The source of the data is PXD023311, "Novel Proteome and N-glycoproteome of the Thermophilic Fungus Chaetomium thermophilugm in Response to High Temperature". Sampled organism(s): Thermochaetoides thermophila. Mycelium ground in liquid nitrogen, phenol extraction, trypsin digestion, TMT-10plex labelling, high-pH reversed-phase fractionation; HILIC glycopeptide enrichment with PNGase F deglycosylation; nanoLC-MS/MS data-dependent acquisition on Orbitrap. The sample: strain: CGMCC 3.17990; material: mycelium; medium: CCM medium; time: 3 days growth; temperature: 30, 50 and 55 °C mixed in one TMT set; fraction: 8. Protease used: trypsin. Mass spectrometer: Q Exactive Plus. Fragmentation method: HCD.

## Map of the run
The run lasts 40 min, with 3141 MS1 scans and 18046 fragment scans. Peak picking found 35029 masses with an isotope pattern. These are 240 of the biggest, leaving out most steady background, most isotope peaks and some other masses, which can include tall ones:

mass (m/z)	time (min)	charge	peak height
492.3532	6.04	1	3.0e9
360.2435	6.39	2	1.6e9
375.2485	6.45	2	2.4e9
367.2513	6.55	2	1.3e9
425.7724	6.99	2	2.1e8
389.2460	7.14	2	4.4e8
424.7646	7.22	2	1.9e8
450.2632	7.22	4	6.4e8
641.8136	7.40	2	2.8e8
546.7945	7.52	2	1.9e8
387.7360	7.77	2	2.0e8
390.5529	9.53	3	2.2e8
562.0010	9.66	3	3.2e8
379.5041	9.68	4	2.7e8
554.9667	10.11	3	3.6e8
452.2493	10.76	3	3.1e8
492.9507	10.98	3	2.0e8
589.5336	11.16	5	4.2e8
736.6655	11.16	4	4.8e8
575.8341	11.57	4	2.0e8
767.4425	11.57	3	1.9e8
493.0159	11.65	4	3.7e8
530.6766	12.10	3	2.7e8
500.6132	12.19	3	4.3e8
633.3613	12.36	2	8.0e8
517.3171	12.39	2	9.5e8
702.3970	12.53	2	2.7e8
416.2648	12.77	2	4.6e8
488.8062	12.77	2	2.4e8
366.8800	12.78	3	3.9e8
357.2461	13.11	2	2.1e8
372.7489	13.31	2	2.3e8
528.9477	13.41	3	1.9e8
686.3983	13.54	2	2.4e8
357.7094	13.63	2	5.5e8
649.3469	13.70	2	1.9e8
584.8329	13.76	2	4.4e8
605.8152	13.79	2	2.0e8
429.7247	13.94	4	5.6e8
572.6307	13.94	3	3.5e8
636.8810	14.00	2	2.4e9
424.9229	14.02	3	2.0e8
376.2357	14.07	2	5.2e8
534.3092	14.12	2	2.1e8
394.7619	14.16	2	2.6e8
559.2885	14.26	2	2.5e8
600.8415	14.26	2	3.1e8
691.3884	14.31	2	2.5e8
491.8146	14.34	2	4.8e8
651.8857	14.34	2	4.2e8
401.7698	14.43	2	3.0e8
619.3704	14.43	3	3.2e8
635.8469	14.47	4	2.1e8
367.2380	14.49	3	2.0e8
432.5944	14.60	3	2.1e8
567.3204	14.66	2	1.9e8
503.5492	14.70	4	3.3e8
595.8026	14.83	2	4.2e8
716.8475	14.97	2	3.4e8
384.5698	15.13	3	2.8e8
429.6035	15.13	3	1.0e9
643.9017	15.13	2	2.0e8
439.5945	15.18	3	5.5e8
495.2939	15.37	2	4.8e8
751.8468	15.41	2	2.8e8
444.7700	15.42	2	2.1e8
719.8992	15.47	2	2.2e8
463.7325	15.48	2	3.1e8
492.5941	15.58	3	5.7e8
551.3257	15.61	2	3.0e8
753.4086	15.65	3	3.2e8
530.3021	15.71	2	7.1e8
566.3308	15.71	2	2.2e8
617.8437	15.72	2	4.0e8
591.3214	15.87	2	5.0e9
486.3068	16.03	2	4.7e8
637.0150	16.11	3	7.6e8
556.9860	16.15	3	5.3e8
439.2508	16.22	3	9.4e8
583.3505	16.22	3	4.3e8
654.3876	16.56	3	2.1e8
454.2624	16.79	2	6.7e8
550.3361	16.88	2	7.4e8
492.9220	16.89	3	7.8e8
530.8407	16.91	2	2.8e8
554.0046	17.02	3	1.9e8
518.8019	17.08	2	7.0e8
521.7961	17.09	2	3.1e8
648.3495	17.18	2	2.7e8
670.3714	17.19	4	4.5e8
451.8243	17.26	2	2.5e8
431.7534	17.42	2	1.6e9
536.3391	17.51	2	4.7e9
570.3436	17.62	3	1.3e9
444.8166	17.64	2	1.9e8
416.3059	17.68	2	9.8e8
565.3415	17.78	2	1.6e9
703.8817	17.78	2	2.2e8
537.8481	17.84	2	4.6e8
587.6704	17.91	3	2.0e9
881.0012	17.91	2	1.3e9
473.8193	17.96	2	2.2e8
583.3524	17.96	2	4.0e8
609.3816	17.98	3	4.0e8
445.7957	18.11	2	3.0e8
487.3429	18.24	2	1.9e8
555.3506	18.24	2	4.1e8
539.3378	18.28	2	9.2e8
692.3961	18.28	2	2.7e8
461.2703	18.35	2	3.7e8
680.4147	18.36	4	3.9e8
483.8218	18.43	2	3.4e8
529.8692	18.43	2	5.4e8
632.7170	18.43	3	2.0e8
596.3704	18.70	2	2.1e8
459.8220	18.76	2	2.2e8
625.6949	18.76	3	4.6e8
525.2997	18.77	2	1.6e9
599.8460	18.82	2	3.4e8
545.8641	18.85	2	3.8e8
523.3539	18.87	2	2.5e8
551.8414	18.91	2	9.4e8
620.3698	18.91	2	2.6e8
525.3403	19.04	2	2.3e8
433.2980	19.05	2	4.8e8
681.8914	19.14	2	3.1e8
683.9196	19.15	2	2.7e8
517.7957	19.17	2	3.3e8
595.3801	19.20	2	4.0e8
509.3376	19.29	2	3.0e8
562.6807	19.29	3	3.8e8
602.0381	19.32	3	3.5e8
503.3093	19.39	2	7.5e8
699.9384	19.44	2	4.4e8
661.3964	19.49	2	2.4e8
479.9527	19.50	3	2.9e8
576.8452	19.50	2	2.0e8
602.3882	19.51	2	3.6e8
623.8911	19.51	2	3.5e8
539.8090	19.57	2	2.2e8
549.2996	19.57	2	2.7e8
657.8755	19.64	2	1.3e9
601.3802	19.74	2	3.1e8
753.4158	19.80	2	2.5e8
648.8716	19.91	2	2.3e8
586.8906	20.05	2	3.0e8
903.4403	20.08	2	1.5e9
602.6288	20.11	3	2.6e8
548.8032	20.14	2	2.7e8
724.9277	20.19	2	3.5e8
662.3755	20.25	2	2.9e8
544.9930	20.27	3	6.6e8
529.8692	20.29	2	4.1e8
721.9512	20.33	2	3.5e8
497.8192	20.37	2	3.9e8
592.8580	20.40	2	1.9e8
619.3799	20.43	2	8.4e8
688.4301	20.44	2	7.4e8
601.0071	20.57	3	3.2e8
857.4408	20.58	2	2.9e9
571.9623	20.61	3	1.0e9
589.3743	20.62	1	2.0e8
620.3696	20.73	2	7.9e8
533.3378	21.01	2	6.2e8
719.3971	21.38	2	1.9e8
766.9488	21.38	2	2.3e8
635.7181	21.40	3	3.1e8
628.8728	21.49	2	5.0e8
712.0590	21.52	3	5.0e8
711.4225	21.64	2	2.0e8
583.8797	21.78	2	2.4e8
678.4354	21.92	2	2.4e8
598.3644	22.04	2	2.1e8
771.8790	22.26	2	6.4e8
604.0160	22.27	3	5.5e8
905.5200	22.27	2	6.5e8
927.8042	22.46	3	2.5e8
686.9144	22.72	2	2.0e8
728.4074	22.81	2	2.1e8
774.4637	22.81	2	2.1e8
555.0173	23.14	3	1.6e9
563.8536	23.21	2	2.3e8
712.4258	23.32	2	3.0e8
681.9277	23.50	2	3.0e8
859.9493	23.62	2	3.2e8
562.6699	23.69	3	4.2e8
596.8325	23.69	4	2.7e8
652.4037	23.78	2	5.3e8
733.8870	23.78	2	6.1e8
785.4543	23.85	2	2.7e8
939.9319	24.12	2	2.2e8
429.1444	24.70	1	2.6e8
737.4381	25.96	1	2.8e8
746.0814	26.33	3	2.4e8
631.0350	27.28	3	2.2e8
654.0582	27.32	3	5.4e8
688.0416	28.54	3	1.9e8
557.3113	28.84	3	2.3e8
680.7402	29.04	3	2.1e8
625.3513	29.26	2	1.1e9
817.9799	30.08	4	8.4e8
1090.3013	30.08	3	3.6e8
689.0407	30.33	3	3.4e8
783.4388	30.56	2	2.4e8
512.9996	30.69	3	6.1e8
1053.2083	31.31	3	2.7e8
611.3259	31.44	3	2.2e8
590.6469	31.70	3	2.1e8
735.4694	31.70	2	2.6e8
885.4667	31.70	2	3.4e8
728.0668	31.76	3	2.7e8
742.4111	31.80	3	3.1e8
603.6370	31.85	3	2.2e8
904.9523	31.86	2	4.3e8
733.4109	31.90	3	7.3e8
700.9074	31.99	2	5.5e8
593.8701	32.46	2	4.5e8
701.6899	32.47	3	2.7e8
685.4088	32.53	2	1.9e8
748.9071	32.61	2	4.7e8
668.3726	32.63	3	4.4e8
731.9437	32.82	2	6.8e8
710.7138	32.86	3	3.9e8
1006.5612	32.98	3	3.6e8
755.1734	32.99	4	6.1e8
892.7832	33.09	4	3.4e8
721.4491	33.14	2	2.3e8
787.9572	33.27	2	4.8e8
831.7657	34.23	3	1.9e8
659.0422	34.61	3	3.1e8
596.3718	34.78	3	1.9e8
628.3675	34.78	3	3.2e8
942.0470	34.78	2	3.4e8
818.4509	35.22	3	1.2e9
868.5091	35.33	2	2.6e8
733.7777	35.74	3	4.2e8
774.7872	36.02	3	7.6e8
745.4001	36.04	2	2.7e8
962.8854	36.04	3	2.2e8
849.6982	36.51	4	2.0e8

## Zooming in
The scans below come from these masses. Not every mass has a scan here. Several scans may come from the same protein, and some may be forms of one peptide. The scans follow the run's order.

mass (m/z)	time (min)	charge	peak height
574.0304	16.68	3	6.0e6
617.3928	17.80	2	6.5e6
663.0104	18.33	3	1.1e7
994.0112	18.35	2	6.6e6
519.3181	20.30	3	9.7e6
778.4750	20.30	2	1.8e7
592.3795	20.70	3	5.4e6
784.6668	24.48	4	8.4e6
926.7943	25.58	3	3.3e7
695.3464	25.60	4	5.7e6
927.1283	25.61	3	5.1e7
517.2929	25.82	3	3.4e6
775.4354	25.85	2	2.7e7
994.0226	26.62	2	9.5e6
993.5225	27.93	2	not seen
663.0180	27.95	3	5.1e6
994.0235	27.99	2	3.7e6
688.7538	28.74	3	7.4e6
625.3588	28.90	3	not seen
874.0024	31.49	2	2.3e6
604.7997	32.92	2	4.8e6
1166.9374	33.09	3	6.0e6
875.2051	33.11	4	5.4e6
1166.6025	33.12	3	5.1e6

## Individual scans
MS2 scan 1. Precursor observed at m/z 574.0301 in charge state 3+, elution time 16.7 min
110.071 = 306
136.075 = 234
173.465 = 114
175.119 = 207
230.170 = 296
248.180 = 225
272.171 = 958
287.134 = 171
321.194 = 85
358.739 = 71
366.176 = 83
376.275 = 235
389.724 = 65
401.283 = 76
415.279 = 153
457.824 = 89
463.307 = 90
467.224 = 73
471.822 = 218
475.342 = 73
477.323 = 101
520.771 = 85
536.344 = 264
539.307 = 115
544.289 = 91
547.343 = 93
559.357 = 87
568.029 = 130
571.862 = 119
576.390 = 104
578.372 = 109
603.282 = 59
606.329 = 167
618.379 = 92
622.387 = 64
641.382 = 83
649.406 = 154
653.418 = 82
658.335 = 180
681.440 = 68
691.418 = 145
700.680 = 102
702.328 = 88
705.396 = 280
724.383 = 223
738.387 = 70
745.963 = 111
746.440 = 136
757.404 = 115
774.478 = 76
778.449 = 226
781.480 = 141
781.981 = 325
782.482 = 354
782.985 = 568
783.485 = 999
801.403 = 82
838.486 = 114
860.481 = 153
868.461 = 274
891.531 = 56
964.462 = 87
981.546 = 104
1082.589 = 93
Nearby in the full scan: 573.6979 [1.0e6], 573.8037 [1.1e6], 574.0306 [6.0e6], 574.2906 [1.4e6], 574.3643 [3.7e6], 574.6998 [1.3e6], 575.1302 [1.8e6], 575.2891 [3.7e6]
Leading candidate: (+229.16)-EK(+229.16)LIEATTK(+229.16)
Conf.: 99%
Interpreted peaks: 376.275 y1 +K(+229.16); 477.323 y2 +T; 578.372 y3 +T; 649.406 y4 +A; 778.449 y5 +E; 389.724 y5^2; 891.531 y6 +I; 681.440 y8^2 +K(+229.16)L; 358.739 b2^2 +(+229.16)-EK(+229.16); 415.279 b3^2 +L; 471.822 b4^2 +I; 536.344 b5^2 +E; 571.862 b6^2 +A; 622.387 b7^2 +T; 463.307 b4-NH3^2; 568.029 parent-H2O^3; 230.170 whole tag

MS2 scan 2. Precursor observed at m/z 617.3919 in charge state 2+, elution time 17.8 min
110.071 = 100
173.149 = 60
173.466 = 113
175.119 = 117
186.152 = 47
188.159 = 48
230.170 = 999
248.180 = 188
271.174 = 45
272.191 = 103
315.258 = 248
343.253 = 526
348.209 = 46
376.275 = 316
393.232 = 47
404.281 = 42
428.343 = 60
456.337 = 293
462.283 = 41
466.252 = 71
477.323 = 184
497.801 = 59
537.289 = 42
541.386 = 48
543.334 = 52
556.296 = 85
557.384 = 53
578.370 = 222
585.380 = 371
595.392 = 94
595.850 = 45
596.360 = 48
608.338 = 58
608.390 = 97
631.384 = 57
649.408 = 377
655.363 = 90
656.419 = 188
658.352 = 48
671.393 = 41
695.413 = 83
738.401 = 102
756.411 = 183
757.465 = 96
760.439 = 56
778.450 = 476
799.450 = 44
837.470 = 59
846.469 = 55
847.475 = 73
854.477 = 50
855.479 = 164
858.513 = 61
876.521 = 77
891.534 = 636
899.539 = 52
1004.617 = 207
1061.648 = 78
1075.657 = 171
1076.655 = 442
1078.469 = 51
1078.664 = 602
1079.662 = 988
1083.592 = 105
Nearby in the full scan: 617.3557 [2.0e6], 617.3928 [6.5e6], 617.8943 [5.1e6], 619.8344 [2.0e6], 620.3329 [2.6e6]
Relative to scan 1, the neutral mass is about 486.30 Da lighter. Shared peaks include that scan's y1, y2, y3, y4, y5 and y6.
Leading candidate: (+229.16)-LIEATTK(+229.16)
Conf.: 99%
Interpreted peaks: 376.275 y1 +K(+229.16); 477.323 y2 +T; 578.370 y3 +T; 649.408 y4 +A; 778.450 y5 +E; 891.534 y6 +I; 343.253 b1 +(+229.16)-L; 456.337 b2 +I; 585.380 b3 +E; 656.419 b4 +A; 757.465 b5 +T; 858.513 b6 +T; 760.439 y5-H2O; 315.258 a1; 428.343 a2; 557.384 a3; 608.390 parent-H2O^2; 230.170 whole tag

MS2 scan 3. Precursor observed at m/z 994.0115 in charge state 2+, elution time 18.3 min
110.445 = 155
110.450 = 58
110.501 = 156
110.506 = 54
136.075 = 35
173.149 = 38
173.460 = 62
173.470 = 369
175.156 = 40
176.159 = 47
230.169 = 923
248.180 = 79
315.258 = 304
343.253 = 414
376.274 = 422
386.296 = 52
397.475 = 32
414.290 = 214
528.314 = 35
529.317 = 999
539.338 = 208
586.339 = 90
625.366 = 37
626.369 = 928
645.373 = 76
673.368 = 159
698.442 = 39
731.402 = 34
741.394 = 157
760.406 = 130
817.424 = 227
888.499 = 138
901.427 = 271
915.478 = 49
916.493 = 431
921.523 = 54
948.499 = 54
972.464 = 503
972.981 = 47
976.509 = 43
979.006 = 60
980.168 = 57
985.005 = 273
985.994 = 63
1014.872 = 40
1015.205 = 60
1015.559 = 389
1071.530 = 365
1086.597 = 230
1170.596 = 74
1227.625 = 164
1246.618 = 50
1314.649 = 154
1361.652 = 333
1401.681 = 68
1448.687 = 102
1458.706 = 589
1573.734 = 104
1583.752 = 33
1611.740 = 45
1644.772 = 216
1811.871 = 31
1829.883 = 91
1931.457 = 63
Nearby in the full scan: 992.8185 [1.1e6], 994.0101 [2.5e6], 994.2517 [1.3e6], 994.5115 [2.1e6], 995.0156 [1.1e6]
Leading candidate: (+229.16)-IADGSSGVVAC(+57.02)DSYK(+229.16)
Conf.: 99%
Interpreted peaks: 376.274 y1 +K(+229.16); 539.338 y2 +Y; 626.369 y3 +S; 741.394 y4 +D; 901.427 y5 +C(+57.02); 972.464 y6 +A; 1071.530 y7 +V; 1170.596 y8 +V; 1227.625 y9 +G; 1314.649 y10 +S; 1401.681 y11 +S; 1458.706 y12 +G; 1573.734 y13 +D; 1644.772 y14 +A; 343.253 b1 +(+229.16)-I; 414.290 b2 +A; 529.317 b3 +D; 586.339 b4 +G; 673.368 b5 +S; 760.406 b6 +S; 817.424 b7 +G; 916.493 b8 +V; 1015.559 b9 +V; 1086.597 b10 +A; 1246.618 b11 +C(+57.02); 1361.652 b12 +D; 1448.687 b13 +S; 1611.740 b14 +Y; 315.258 a1; 386.296 a2; 645.373 a5; 888.499 a8; 1583.752 a14; 985.005 parent-H2O^2; 136.075 imm(Y); 230.169 whole tag

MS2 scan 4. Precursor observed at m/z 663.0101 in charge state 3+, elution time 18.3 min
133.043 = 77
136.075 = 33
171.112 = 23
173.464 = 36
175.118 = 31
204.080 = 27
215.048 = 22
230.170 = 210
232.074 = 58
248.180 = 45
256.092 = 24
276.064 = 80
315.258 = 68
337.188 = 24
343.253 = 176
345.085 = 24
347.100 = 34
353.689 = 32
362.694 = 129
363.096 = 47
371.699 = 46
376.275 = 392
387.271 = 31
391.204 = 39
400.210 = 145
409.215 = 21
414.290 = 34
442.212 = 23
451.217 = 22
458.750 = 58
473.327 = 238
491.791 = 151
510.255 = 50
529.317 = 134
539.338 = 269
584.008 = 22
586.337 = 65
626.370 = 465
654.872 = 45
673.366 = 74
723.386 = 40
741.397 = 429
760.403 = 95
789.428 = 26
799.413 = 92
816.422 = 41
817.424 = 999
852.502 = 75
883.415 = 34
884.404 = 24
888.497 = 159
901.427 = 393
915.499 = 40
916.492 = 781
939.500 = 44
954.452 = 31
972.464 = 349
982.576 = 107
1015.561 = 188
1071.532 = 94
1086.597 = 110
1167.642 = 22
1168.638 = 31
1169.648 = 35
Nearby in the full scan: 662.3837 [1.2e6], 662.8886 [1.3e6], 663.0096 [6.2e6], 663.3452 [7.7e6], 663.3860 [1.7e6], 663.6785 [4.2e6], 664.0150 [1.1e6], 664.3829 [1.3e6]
The same neutral mass as scan 3, in a different charge state and at about the same time. Shared peaks include that scan's b10, y1, y2, y3, y4, y5, y6 and y7.
Leading candidate: (+229.16)-IADGSSGVVAC(+57.02)DSYK(+229.16)
Conf.: 99%
Interpreted peaks: 376.275 y1 +K(+229.16); 539.338 y2 +Y; 626.370 y3 +S; 741.397 y4 +D; 901.427 y5 +C(+57.02); 451.217 y5^2; 972.464 y6 +A; 1071.532 y7 +V; 343.253 b1 +(+229.16)-I; 414.290 b2 +A; 529.317 b3 +D; 586.337 b4 +G; 673.366 b5 +S; 760.403 b6 +S; 817.424 b7 +G; 916.492 b8 +V; 1015.561 b9 +V; 1086.597 b10 +A; 723.386 y4-H2O; 883.415 y5-H2O; 884.404 y5-NH3; 442.212 y5-H2O^2; 954.452 y6-H2O; 799.413 b7-H2O; 315.258 a1; 789.428 a7; 888.497 a8; 171.112 VA internal; 204.080 AC(+57.02)-CO internal; 232.074 AC(+57.02) internal; 276.064 C(+57.02)D internal; 345.085 C(+57.02)DS-H2O internal; 347.100 AC(+57.02)D internal; 363.096 C(+57.02)DS internal; 133.043 imm(C(cam)); 136.075 imm(Y); 230.170 whole tag

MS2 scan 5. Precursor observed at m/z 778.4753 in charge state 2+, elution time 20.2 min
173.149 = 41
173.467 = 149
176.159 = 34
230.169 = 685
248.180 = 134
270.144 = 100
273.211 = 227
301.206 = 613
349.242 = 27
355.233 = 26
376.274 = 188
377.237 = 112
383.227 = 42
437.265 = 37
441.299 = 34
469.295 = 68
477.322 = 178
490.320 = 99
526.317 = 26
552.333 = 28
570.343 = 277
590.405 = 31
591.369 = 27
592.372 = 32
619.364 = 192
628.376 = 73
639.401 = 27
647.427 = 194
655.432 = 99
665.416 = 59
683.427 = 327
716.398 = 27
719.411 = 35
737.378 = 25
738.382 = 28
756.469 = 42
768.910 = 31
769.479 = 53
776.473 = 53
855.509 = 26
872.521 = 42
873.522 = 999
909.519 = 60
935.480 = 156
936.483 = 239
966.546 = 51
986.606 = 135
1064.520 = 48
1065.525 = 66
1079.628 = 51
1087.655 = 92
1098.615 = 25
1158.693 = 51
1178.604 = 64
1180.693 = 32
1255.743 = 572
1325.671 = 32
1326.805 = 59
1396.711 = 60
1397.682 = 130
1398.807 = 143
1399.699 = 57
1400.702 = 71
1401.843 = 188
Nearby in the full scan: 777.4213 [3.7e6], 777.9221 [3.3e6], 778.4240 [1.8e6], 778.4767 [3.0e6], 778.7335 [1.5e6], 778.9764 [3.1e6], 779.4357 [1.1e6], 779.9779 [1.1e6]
Leading candidate: (+229.16)-APATLPEGITK(+229.16)
Conf.: 99%
Interpreted peaks: 376.274 y1 +K(+229.16); 477.322 y2 +T; 590.405 y3 +I; 647.427 y4 +G; 776.473 y5 +E; 873.522 y6 +P; 437.265 y6^2; 986.606 y7 +L; 1087.655 y8 +T; 1158.693 y9 +A; 1255.743 y10 +P; 628.376 y10^2; 301.206 b1 +(+229.16)-A; 469.295 b3 +PA; 570.343 b4 +T; 683.427 b5 +L; 909.519 b7 +PE; 966.546 b8 +G; 1079.628 b9 +I; 855.509 y6-H2O; 619.364 y10-H2O^2; 552.333 b4-H2O; 665.416 b5-H2O; 273.211 a1; 441.299 a3; 655.432 a5; 270.144 PAT internal; 383.227 PATL internal; 230.169 whole tag

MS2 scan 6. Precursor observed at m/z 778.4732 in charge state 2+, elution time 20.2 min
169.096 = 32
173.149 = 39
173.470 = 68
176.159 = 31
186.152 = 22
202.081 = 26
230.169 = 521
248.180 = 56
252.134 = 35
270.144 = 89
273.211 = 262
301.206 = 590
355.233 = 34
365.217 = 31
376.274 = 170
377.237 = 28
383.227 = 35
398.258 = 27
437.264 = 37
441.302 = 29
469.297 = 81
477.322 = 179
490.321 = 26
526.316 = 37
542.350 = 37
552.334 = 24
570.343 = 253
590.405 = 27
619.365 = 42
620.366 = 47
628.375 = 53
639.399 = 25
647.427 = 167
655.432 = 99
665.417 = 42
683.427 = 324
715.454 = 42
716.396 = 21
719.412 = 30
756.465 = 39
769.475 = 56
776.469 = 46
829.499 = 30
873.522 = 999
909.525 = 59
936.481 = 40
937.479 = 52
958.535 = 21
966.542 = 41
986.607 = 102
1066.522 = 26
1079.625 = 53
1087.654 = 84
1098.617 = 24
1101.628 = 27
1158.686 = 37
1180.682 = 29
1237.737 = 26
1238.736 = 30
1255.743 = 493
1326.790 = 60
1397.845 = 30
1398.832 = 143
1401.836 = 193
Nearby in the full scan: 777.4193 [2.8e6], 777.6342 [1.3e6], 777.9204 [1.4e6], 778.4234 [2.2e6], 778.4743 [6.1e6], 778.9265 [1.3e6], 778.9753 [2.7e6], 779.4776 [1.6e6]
The same precursor as scan 5 and at about the same time. The peaks in common include scan 5's y5, y6, y6^2, y7, y8, y9, y10 and y10^2.
Leading candidate: (+229.16)-APATLPEGITK(+229.16)
Conf.: 99%
Interpreted peaks: 376.274 y1 +K(+229.16); 477.322 y2 +T; 590.405 y3 +I; 647.427 y4 +G; 776.469 y5 +E; 873.522 y6 +P; 437.264 y6^2; 986.607 y7 +L; 1087.654 y8 +T; 1158.686 y9 +A; 1255.743 y10 +P; 628.375 y10^2; 301.206 b1 +(+229.16)-A; 398.258 b2 +P; 469.297 b3 +A; 570.343 b4 +T; 683.427 b5 +L; 909.525 b7 +PE; 966.542 b8 +G; 1079.625 b9 +I; 1180.682 b10 +T; 1237.737 y10-H2O; 619.365 y10-H2O^2; 552.334 b4-H2O; 665.417 b5-H2O; 273.211 a1; 441.302 a3; 542.350 a4; 655.432 a5; 769.475 parent-H2O^2; 169.096 PA internal; 252.134 PAT-H2O internal; 270.144 PAT internal; 383.227 PATL internal; 230.169 whole tag; 1238.736 y10-H2O 13C

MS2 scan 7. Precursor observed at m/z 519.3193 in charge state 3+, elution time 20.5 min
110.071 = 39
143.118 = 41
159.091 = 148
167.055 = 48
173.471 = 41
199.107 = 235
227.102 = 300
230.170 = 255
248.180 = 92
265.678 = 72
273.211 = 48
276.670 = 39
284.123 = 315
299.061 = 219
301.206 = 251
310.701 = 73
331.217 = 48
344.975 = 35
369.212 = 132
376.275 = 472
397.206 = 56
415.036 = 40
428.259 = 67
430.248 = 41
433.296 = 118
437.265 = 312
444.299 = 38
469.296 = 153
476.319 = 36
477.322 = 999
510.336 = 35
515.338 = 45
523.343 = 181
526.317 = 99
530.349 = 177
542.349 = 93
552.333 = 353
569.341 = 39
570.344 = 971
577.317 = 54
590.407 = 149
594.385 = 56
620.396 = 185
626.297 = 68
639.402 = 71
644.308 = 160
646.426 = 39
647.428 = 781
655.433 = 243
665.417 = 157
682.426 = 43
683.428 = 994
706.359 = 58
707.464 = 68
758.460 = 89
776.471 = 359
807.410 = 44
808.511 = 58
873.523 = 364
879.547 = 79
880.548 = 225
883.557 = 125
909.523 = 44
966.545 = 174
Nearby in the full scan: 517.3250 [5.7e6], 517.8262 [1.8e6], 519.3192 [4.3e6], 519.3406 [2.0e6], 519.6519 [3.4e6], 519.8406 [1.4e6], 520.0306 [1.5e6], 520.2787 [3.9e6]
Same neutral mass as scan 5, in a different charge state and at about the same time. Recurring here: scan 5's b8, y1, y2, y3, y4, y5, y6 and y6^2.
Leading candidate: (+229.16)-APATLPEGITK(+229.16)
Conf.: 99%
Interpreted peaks: 376.275 y1 +K(+229.16); 477.322 y2 +T; 590.407 y3 +I; 647.428 y4 +G; 776.471 y5 +E; 873.523 y6 +P; 437.265 y6^2; 301.206 b1 +(+229.16)-A; 469.296 b3 +PA; 570.344 b4 +T; 683.428 b5 +L; 909.523 b7 +PE; 966.545 b8 +G; 758.460 y5-H2O; 428.259 y6-H2O^2; 552.333 b4-H2O; 665.417 b5-H2O; 273.211 a1; 542.349 a4; 655.433 a5; 199.107 PE-CO internal; 227.102 PE internal; 284.123 PEG internal; 397.206 LPEG internal; 230.170 whole tag
Probable co-eluting peptide: (+229.16)-AEFETAQNLENAPGK(+229.16) (4+, m/z 520.03): 430.248 b2; 433.296 y2; 530.349 y3; 577.317 b3; 706.359 b4; 807.410 b5

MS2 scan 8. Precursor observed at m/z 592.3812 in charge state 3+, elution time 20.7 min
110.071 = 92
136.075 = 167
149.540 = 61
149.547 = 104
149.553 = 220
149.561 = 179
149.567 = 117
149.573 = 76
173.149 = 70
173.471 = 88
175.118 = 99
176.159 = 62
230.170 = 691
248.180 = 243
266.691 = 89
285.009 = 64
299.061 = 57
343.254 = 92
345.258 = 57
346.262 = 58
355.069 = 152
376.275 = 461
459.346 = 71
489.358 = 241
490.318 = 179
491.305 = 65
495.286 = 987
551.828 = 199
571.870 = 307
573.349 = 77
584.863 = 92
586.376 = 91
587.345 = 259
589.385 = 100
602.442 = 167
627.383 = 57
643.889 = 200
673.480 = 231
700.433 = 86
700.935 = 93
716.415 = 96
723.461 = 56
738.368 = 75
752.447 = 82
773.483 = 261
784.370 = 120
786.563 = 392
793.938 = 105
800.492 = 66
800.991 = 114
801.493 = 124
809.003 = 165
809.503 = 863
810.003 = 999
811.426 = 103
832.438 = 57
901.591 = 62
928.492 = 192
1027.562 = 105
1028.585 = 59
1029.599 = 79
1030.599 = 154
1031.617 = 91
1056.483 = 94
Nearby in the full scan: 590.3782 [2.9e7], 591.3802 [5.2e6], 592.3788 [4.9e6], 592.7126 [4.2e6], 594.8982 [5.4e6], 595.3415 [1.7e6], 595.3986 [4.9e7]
Leading candidate: (+229.16)-TK(+229.16)E(+57.02)DIALLK(+229.16)
Conf.: 60%
Alternatives: (+229.16)-TK(+229.16)ED(+57.02)IALLK(+229.16), probability 10%
Localization is not certain.
Interpreted peaks, assuming the first: 376.275 y1 +K(+229.16); 489.358 y2 +L; 602.442 y3 +L; 673.480 y4 +A; 786.563 y5 +I; 901.591 y6 +D; 495.286 b4^2; 551.828 b5^2 +I; 587.345 b6^2 +A; 643.889 b7^2 +L; 700.433 b8^2 +L; 586.376 parent-H2O^3; 230.170 whole tag; 700.935 b8^2 13C

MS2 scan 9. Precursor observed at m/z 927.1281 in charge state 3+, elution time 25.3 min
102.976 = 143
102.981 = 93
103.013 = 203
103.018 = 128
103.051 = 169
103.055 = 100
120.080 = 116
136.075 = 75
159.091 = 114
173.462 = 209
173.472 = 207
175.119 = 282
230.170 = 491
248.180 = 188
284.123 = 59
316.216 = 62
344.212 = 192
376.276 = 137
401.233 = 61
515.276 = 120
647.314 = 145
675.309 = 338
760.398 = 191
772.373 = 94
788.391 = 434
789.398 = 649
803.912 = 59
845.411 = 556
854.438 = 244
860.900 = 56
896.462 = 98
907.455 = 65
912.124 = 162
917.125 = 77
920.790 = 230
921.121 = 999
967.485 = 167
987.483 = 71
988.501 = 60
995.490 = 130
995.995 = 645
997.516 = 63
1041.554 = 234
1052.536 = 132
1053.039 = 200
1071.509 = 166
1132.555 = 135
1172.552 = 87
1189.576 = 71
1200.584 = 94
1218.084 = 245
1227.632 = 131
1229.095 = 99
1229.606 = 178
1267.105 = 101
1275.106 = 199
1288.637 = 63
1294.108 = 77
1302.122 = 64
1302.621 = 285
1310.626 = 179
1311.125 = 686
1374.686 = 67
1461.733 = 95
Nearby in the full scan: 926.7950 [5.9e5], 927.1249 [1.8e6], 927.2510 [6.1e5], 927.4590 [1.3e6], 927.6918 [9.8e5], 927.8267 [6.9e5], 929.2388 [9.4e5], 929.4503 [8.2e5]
Leading candidate: (+229.16)-NGNC(+57.02)IGPETQSFWLRPNAQGFR with an M+1 precursor
Conf.: 99%
Interpreted peaks: 175.119 y1 +R; 789.398 y7; 803.912 y13^2; 854.438 y14^2 +T; 967.485 y16^2 +PE; 995.995 y17^2 +G; 1052.536 y18^2 +I; 1132.555 y19^2 +C(+57.02); 1189.576 y20^2 +N; 1218.084 y21^2 +G; 344.212 b1 +(+229.16)-N; 401.233 b2 +G; 515.276 b3 +N; 675.309 b4 +C(+57.02); 788.391 b5 +I; 845.411 b6 +G; 1071.509 b8 +PE; 1172.552 b9 +T; 995.490 b15^2; 1200.584 b19^2; 1229.095 b20^2 +G; 1302.621 b21^2 +F; 772.373 y7-NH3; 1041.554 y9-NH3; 1227.632 y10-NH3; 1461.733 y12-NH3; 987.483 y17-NH3^2; 1294.108 b21-NH3^2; 316.216 a1; 647.314 a4; 760.398 a5; 920.790 parent-H2O^3; 921.121 parent-NH3^3; 284.123 GPE internal; 120.080 imm(F); 159.091 imm(W); 230.170 whole tag; 1053.039 y18^2 13C; 1229.606 b20^2 13C

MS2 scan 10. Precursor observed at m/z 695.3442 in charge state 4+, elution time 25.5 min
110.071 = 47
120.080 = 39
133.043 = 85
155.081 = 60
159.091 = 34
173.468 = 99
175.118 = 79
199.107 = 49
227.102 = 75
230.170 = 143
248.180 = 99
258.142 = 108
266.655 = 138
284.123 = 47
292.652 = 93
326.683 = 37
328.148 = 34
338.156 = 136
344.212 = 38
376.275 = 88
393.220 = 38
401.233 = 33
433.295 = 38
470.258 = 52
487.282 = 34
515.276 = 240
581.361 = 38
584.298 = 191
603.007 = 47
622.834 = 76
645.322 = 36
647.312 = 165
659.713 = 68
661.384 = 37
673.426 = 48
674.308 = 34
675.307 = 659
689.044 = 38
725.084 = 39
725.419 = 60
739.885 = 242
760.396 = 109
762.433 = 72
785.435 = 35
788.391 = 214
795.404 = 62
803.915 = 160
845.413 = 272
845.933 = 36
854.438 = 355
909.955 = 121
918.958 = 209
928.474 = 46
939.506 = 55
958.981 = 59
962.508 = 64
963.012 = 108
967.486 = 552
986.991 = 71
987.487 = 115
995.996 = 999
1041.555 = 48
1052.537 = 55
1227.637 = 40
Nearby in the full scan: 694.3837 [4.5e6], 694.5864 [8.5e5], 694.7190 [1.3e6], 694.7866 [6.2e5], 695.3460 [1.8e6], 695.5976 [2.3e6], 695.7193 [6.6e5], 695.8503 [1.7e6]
Leading candidate: (+229.16)-NGNC(+57.02)IGPETQSFWLRPNAQGFR
Conf.: 99%
Interpreted peaks: 175.118 y1 +R; 622.834 y10^2; 739.885 y12^2 +SF; 803.915 y13^2 +Q; 854.438 y14^2 +T; 918.958 y15^2 +E; 967.486 y16^2 +P; 645.322 y16^3; 995.996 y17^2 +G; 1052.537 y18^2 +I; 344.212 b1 +(+229.16)-N; 401.233 b2 +G; 515.276 b3 +N; 675.307 b4 +C(+57.02); 788.391 b5 +I; 845.413 b6 +G; 928.474 y8-NH3; 1041.555 y9-NH3; 1227.637 y10-NH3; 795.404 y13-NH3^2; 909.955 y15-H2O^2; 958.981 y16-NH3^2; 987.487 y17-NH3^2; 487.282 a3; 647.312 a4; 760.396 a5; 155.081 GP internal; 199.107 PE-CO internal; 227.102 PE internal; 284.123 GPE internal; 328.148 PET internal; 120.080 imm(F); 133.043 imm(C(cam)); 159.091 imm(W); 230.170 whole tag

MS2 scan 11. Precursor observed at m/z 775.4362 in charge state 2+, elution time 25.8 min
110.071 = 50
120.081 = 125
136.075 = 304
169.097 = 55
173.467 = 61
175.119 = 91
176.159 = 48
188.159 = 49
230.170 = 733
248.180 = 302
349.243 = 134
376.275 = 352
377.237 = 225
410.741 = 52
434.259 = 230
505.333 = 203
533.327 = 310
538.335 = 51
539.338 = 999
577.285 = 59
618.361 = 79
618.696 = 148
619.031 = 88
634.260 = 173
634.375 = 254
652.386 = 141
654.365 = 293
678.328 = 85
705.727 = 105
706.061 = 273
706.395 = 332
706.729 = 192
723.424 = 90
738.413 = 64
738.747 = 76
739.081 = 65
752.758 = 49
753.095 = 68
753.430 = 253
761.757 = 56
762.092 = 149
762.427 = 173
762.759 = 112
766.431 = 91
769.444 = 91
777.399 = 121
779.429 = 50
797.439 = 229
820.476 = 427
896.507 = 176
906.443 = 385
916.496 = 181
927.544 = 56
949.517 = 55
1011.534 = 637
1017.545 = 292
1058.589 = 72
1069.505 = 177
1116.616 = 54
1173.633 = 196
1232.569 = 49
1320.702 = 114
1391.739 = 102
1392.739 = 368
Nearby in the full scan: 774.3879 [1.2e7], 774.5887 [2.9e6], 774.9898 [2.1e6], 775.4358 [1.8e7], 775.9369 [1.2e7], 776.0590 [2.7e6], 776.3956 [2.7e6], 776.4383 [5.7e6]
Leading candidate: (+229.16)-FGVTYVDYK(+229.16)
Conf.: 99%
Interpreted peaks: 376.275 y1 +K(+229.16); 539.338 y2 +Y; 654.365 y3 +D; 753.430 y4 +V; 916.496 y5 +Y; 1017.545 y6 +T; 1116.616 y7 +V; 1173.633 y8 +G; 377.237 b1 +(+229.16)-F; 434.259 b2 +G; 533.327 b3 +V; 634.375 b4 +T; 797.439 b5 +Y; 896.507 b6 +V; 1011.534 b7 +D; 779.429 b5-H2O; 349.243 a1; 505.333 a3; 769.444 a5; 766.431 parent-H2O^2; 120.081 imm(F); 136.075 imm(Y); 230.170 whole tag

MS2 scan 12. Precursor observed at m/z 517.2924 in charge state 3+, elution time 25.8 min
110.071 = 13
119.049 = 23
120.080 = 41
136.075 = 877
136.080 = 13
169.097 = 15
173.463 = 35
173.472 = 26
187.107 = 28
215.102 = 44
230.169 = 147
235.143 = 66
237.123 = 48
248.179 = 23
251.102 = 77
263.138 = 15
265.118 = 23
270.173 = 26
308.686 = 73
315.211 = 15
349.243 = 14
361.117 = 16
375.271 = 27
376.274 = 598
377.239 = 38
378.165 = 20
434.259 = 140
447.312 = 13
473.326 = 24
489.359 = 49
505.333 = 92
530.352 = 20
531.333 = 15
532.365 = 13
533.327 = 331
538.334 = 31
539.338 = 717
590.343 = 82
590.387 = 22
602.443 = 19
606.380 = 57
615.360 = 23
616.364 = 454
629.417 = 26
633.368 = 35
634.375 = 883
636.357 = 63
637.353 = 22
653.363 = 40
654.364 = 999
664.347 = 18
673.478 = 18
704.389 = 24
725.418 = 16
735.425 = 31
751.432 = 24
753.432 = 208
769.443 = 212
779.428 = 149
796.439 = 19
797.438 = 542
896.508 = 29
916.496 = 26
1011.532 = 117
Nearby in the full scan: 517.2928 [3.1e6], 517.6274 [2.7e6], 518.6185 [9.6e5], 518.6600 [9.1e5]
The same neutral mass as scan 11, in a different charge state and at about the same time. The peaks in common include that scan's b5, b6, b7, y1, y2, y3, y4 and y5.
Leading candidate: (+229.16)-FGVTYVDYK(+229.16)
Conf.: 99%
Interpreted peaks: 376.274 y1 +K(+229.16); 539.338 y2 +Y; 270.173 y2^2; 654.364 y3 +D; 753.432 y4 +V; 916.496 y5 +Y; 377.239 b1 +(+229.16)-F; 434.259 b2 +G; 533.327 b3 +V; 634.375 b4 +T; 797.438 b5 +Y; 896.508 b6 +V; 1011.532 b7 +D; 636.357 y3-H2O; 735.425 y4-H2O; 616.364 b4-H2O; 779.428 b5-H2O; 349.243 a1; 505.333 a3; 606.380 a4; 769.443 a5; 187.107 VD-CO internal; 215.102 VD internal; 235.143 YV-CO internal; 237.123 TY-CO internal; 263.138 YV internal; 265.118 TY internal; 378.165 YVD internal; 120.080 imm(F); 136.075 imm(Y); 230.169 whole tag

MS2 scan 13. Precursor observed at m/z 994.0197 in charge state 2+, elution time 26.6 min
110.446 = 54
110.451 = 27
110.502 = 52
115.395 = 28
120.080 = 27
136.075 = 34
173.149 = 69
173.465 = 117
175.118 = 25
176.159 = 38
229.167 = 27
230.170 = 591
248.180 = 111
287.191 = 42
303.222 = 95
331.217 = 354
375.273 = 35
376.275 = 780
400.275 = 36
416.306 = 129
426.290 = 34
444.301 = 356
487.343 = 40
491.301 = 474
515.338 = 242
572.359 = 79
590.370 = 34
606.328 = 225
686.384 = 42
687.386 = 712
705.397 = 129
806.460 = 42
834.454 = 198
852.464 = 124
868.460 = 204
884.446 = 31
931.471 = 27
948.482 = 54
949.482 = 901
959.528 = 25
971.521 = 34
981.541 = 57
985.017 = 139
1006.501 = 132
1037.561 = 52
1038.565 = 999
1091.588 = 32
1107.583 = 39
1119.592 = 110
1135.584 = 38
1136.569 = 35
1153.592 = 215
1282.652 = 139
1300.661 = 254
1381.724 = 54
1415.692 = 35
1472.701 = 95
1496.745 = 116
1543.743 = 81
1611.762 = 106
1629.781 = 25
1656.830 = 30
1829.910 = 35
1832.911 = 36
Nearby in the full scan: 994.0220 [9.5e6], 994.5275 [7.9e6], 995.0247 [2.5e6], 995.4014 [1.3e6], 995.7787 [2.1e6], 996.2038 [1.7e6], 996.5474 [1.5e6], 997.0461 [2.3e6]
Leading candidate: (+229.16)-TIAGDFN(+0.98)GIYVDDK(+229.16)
Conf.: 99%
Interpreted peaks: 376.275 y1 +K(+229.16); 491.301 y2 +D; 606.328 y3 +D; 705.397 y4 +V; 868.460 y5 +Y; 981.541 y6 +I; 1038.565 y7 +G; 1153.592 y8 +N(+0.98); 1300.661 y9 +F; 1415.692 y10 +D; 1472.701 y11 +G; 1543.743 y12 +A; 1656.830 y13 +I; 331.217 b1 +(+229.16)-T; 444.301 b2 +I; 515.338 b3 +A; 572.359 b4 +G; 687.386 b5 +D; 834.454 b6 +F; 949.482 b7 +N(+0.98); 1006.501 b8 +G; 1119.592 b9 +I; 1282.652 b10 +Y; 1381.724 b11 +V; 1496.745 b12 +D; 1611.762 b13 +D; 1135.584 y8-H2O; 1136.569 y8-NH3; 426.290 b2-H2O; 931.471 b7-H2O; 303.222 a1; 416.306 a2; 487.343 a3; 806.460 a6; 1091.588 a9; 985.017 parent-H2O^2; 120.080 imm(F); 136.075 imm(Y); 230.170 whole tag

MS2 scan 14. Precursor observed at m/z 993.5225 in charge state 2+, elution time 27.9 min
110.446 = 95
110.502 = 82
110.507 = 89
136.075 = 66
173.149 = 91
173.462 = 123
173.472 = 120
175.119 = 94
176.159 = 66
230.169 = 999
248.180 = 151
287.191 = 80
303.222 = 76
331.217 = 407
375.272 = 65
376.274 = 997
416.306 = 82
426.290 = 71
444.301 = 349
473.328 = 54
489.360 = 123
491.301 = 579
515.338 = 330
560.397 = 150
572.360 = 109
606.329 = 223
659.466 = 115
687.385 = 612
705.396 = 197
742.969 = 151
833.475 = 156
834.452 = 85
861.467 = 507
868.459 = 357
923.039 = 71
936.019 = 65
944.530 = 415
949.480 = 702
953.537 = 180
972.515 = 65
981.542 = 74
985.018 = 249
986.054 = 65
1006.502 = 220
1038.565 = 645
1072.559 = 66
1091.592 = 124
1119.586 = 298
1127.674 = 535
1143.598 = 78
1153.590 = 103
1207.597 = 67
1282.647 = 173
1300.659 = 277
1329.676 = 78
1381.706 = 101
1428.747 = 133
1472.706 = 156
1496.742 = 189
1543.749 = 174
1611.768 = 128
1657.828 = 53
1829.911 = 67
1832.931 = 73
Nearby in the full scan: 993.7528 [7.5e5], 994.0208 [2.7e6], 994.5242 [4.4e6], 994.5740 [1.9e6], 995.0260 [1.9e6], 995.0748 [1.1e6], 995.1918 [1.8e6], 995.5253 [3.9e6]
Against scan 13, the neutral mass is about 0.99 Da lighter. The peaks in common include that scan's b6, y1, y2, y3, y4, y5, y6 and y7.
Leading candidate: (+229.16)-TIAGDFNGIYVDDK(+229.16)
Conf.: 90%
Interpreted peaks: 376.274 y1 +K(+229.16); 491.301 y2 +D; 606.329 y3 +D; 705.396 y4 +V; 868.459 y5 +Y; 981.542 y6 +I; 1038.565 y7 +G; 331.217 b1 +(+229.16)-T; 444.301 b2 +I; 515.338 b3 +A; 572.360 b4 +G; 687.385 b5 +D; 834.452 b6 +F; 1282.647 y9-NH3; 426.290 b2-H2O; 303.222 a1; 416.306 a2; 985.018 parent-NH3^2; 136.075 imm(Y); 230.169 whole tag

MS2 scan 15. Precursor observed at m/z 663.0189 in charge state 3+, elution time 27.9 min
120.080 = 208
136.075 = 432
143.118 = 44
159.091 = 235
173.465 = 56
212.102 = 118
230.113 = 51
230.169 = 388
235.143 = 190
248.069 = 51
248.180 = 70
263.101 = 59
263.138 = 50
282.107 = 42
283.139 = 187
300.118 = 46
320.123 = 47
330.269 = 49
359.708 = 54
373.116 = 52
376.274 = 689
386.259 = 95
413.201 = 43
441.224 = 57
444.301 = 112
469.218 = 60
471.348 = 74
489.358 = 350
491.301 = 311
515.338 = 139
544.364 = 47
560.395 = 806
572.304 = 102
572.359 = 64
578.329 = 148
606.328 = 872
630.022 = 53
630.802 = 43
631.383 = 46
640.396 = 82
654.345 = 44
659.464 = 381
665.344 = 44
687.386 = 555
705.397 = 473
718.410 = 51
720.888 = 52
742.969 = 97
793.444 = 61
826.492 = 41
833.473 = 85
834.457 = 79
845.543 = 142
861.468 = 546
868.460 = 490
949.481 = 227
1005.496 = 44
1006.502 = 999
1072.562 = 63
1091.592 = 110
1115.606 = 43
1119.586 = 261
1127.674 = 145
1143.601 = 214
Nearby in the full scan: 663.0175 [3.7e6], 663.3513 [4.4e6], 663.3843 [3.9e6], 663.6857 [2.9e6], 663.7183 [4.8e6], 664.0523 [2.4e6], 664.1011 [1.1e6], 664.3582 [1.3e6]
The same neutral mass as scan 13, at another charge. Shared peaks include that scan's b7, b8, b9, y1, y2, y3, y4 and y5.
Leading candidate: (+229.16)-TIAGDFN(+0.98)GIYVDDK(+229.16)
Conf.: 99%
Interpreted peaks: 376.274 y1 +K(+229.16); 491.301 y2 +D; 606.328 y3 +D; 705.397 y4 +V; 868.460 y5 +Y; 444.301 b2 +(+229.16)-TI; 515.338 b3 +A; 572.359 b4 +G; 687.386 b5 +D; 834.457 b6 +F; 949.481 b7 +N(+0.98); 1006.502 b8 +G; 1119.586 b9 +I; 544.364 a4; 1091.592 a9; 235.143 YV-CO internal; 263.101 DF internal; 263.138 YV internal; 320.123 GDF internal; 120.080 imm(F); 136.075 imm(Y); 230.169 whole tag

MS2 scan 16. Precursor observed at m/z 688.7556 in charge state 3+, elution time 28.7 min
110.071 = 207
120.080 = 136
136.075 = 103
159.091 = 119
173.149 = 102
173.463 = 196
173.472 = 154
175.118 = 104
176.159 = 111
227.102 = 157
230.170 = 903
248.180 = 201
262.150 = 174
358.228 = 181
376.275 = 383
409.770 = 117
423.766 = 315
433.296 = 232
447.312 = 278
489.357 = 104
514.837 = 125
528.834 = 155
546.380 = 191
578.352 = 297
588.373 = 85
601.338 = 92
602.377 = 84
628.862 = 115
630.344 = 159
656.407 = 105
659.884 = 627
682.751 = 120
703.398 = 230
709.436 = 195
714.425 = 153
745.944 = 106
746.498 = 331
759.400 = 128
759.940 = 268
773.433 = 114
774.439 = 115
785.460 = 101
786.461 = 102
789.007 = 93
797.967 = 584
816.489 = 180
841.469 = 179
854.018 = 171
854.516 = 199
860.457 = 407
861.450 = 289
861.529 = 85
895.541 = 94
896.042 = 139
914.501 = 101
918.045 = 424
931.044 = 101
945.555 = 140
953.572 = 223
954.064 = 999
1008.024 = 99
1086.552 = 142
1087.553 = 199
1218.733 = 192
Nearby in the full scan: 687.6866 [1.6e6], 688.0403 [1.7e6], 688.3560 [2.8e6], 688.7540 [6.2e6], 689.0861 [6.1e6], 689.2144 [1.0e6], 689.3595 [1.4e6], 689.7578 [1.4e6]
Leading candidate: none found

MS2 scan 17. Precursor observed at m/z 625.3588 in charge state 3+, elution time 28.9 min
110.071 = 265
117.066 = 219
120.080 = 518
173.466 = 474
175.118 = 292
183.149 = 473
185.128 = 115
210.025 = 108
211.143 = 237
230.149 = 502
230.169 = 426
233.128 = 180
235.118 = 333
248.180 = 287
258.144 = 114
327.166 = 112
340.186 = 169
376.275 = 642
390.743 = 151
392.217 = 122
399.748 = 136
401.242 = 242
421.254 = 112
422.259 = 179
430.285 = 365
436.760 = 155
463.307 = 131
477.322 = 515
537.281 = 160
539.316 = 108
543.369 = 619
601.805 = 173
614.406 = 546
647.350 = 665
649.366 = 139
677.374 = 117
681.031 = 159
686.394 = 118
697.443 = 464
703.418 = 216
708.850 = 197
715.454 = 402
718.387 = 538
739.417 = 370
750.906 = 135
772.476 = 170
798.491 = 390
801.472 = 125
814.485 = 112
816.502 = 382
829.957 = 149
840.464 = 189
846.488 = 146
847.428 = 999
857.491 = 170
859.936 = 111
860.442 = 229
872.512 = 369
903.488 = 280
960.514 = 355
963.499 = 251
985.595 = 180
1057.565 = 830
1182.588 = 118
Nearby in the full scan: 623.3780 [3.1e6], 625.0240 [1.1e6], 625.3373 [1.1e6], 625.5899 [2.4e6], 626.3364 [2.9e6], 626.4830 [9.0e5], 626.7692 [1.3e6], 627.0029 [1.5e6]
Leading candidate: (+229.16)-SLIATTPIEAPEFVR with an M+1 precursor
Conf.: 99%
Interpreted peaks: 175.118 y1 +R; 421.254 y3 +FV; 647.350 y5 +PE; 718.387 y6 +A; 847.428 y7 +E; 960.514 y8 +I; 1057.565 y9 +P; 430.285 b2 +(+229.16)-SL; 543.369 b3 +I; 614.406 b4 +A; 715.454 b5 +T; 816.502 b6 +T; 697.443 b5-H2O; 798.491 b6-H2O; 183.149 PI-CO internal; 185.128 IA internal; 211.143 PI internal; 340.186 PIE internal; 120.080 imm(F); 230.169 whole tag

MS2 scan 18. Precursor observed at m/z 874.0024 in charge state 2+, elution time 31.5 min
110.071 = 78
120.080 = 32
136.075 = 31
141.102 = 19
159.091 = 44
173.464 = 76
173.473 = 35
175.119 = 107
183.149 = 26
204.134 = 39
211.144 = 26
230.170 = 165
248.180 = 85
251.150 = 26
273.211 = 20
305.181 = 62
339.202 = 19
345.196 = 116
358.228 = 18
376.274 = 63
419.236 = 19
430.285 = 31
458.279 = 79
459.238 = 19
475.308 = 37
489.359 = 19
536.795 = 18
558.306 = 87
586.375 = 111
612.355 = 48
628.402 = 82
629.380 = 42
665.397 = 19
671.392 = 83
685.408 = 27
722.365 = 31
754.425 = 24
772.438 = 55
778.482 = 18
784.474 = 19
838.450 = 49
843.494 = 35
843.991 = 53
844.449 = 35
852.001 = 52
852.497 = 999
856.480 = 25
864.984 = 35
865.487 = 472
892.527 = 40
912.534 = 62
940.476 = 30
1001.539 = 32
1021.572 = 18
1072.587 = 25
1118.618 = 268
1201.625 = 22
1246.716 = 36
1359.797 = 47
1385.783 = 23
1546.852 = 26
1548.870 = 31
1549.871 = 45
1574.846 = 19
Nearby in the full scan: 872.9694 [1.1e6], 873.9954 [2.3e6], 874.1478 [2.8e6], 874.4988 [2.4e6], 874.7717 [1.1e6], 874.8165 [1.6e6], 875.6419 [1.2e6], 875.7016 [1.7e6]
Leading candidate: unknown

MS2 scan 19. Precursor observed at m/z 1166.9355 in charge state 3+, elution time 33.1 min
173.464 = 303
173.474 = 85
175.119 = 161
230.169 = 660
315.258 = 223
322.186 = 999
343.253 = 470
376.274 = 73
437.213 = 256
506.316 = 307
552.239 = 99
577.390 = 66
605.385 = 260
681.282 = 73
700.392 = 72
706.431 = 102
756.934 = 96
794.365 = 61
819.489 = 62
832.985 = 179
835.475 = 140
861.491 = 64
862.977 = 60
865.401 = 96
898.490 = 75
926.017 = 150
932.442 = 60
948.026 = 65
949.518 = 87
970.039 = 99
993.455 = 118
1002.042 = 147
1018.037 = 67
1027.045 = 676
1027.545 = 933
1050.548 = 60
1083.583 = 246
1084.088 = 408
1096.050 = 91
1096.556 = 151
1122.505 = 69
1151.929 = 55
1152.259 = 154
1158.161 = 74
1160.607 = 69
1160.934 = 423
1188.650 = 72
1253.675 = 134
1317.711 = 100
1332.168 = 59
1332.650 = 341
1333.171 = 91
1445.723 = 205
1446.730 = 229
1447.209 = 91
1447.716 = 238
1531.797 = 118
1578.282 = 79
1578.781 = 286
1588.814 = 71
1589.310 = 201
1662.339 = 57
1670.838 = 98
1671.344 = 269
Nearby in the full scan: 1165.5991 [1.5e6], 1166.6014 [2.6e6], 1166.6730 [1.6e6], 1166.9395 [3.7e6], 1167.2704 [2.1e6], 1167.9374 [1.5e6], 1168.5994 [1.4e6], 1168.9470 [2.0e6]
Leading candidate: (+229.16)-IYVTENGTSLK(+229.16)GESDLPLEQALEDDFR with an M+1 precursor
Conf.: 99%
Interpreted peaks: 175.119 y1 +R; 322.186 y2 +F; 437.213 y3 +D; 552.239 y4 +D; 681.282 y5 +E; 794.365 y6 +L; 865.401 y7 +A; 993.455 y8 +Q; 1122.505 y9 +E; 1332.650 y11 +PL; 1445.723 y12 +L; 1096.050 y17^2; 1332.168 y22^2; 1447.209 y24^2 +TE; 1578.282 y26^2 +YV; 343.253 b1 +(+229.16)-I; 506.316 b2 +Y; 605.385 b3 +V; 706.431 b4 +T; 835.475 b5 +E; 949.518 b6 +N; 832.985 b11^2; 861.491 b12^2 +G; 926.017 b13^2 +E; 1027.045 b15^2 +SD; 1083.583 b16^2 +L; 1188.650 b18^2 +PL; 1588.814 b25^2; 1662.339 b26^2 +F; 1018.037 b15-H2O^2; 315.258 a1; 577.390 a3; 1160.607 parent-H2O^3; 1160.934 parent-NH3^3; 230.169 whole tag; 1027.545 b15^2 13C; 1084.088 b16^2 13C; 1096.556 y17^2 13C; 1446.730 y12 13C; 1447.716 y24^2 13C; 1578.781 y26^2 13C; 1589.310 b25^2 13C

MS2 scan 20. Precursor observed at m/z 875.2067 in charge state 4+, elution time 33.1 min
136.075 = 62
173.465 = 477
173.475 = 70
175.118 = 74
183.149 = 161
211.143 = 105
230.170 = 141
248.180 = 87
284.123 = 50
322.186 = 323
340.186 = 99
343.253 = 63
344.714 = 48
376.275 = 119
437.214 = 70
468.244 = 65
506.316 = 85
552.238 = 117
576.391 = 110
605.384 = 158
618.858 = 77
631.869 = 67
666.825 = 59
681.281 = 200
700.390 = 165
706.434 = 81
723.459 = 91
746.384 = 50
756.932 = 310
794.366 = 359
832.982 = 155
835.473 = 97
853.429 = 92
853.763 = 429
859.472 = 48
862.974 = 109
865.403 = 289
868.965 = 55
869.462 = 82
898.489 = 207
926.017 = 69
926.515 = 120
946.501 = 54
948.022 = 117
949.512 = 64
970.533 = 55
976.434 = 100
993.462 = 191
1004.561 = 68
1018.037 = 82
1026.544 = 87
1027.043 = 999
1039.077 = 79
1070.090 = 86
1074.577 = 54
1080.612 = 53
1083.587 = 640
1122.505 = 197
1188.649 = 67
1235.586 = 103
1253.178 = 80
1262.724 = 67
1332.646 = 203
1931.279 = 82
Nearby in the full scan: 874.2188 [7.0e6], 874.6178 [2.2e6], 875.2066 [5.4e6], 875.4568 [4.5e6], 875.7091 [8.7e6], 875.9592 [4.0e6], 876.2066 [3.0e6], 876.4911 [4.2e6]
Leading candidate: (+229.16)-IYVTENGTSLK(+229.16)GESDLPLEQALEDDFR
Conf.: 99%
Interpreted peaks: 175.118 y1 +R; 322.186 y2 +F; 437.214 y3 +D; 552.238 y4 +D; 681.281 y5 +E; 794.366 y6 +L; 865.403 y7 +A; 993.462 y8 +Q; 1122.505 y9 +E; 1235.586 y10 +L; 1332.646 y11 +P; 666.825 y11^2; 343.253 b1 +(+229.16)-I; 506.316 b2 +Y; 605.384 b3 +V; 706.434 b4 +T; 835.473 b5 +E; 949.512 b6 +N; 832.982 b11^2; 926.017 b13^2 +GE; 1027.043 b15^2 +SD; 1083.587 b16^2 +L; 1188.649 b18^2 +PL; 1253.178 b19^2 +E; 976.434 y8-NH3; 1018.037 b15-H2O^2; 1074.577 b16-H2O^2; 183.149 LP-CO internal; 211.143 LP internal; 340.186 PLE internal; 468.244 PLEQ internal; 136.075 imm(Y); 230.170 whole tag; 926.515 b13^2 13C

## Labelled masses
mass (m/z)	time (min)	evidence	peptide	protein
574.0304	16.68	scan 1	(+229.16)-EK(+229.16)LIEATTK(+229.16)	Putative mRNA decapping protein (G0S8A3)
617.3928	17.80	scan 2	(+229.16)-LIEATTK(+229.16)	Putative mRNA decapping protein (G0S8A3)
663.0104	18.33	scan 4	(+229.16)-IADGSSGVVAC(+57.02)DSYK(+229.16)	beta-glucosidase (G0SHK8)
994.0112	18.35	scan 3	(+229.16)-IADGSSGVVAC(+57.02)DSYK(+229.16)	beta-glucosidase (G0SHK8)
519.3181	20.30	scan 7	(+229.16)-APATLPEGITK(+229.16)	Putative ATP-binding cassette (ABC) transporter protein (G0S9N5)
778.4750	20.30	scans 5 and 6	(+229.16)-APATLPEGITK(+229.16)	Putative ATP-binding cassette (ABC) transporter protein (G0S9N5)
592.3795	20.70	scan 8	(+229.16)-TK(+229.16)E(+57.02)DIALLK(+229.16) (uncertain)	beta-glucosidase (G0SHK8), if the peptide is right
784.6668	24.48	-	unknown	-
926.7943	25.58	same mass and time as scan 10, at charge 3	(+229.16)-NGNC(+57.02)IGPETQSFWLRPNAQGFR	beta-glucosidase (G0SHK8)
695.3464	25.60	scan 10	(+229.16)-NGNC(+57.02)IGPETQSFWLRPNAQGFR	beta-glucosidase (G0SHK8)
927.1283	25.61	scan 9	(+229.16)-NGNC(+57.02)IGPETQSFWLRPNAQGFR with an M+1 precursor	beta-glucosidase (G0SHK8)
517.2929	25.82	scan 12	(+229.16)-FGVTYVDYK(+229.16)	beta-glucosidase (G0SHK8)
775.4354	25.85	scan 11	(+229.16)-FGVTYVDYK(+229.16)	beta-glucosidase (G0SHK8)
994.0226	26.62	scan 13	(+229.16)-TIAGDFN(+0.98)GIYVDDK(+229.16)	Putative ATP-binding cassette (ABC) transporter protein (G0S9N5)
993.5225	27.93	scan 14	(+229.16)-TIAGDFNGIYVDDK(+229.16)	Putative ATP-binding cassette (ABC) transporter protein (G0S9N5)
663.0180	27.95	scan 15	(+229.16)-TIAGDFN(+0.98)GIYVDDK(+229.16)	Putative ATP-binding cassette (ABC) transporter protein (G0S9N5)
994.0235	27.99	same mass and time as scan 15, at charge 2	(+229.16)-TIAGDFN(+0.98)GIYVDDK(+229.16)	Putative ATP-binding cassette (ABC) transporter protein (G0S9N5)
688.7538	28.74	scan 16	unknown	-
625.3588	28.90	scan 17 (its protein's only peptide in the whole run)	(+229.16)-SLIATTPIEAPEFVR with an M+1 precursor	Guanylate kinase-like domain-containing protein (G0SFN8) (rests on one peptide)
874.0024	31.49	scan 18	unknown	-
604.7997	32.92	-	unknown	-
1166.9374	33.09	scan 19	(+229.16)-IYVTENGTSLK(+229.16)GESDLPLEQALEDDFR with an M+1 precursor	beta-glucosidase (G0SHK8)
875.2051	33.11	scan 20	(+229.16)-IYVTENGTSLK(+229.16)GESDLPLEQALEDDFR	beta-glucosidase (G0SHK8)
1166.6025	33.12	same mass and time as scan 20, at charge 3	(+229.16)-IYVTENGTSLK(+229.16)GESDLPLEQALEDDFR	beta-glucosidase (G0SHK8)

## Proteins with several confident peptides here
- Scans 1 and 2: 2 peptides of Putative mRNA decapping protein (CTHT_0038110, G0S8A3, Chaetomium thermophilum). These scans cover residues 226-234 of its 346 residues.
- Scans 3, 4, 9, 10, 11, 12, 19 and 20: 4 peptides of beta-glucosidase (CTHT_0070390, G0SHK8, Chaetomium thermophilum). These scans cover residues 42-56, 337-358, 373-399 and 443-451 of its 500 residues. Scan 8 may belong here too.
- Scans 5, 6, 7, 13, 14 and 15: 2 peptides of Putative ATP-binding cassette (ABC) transporter protein (CTHT_0046530, G0S9N5, Chaetomium thermophilum). These scans cover residues 245-258 and 306-316 of its 1552 residues.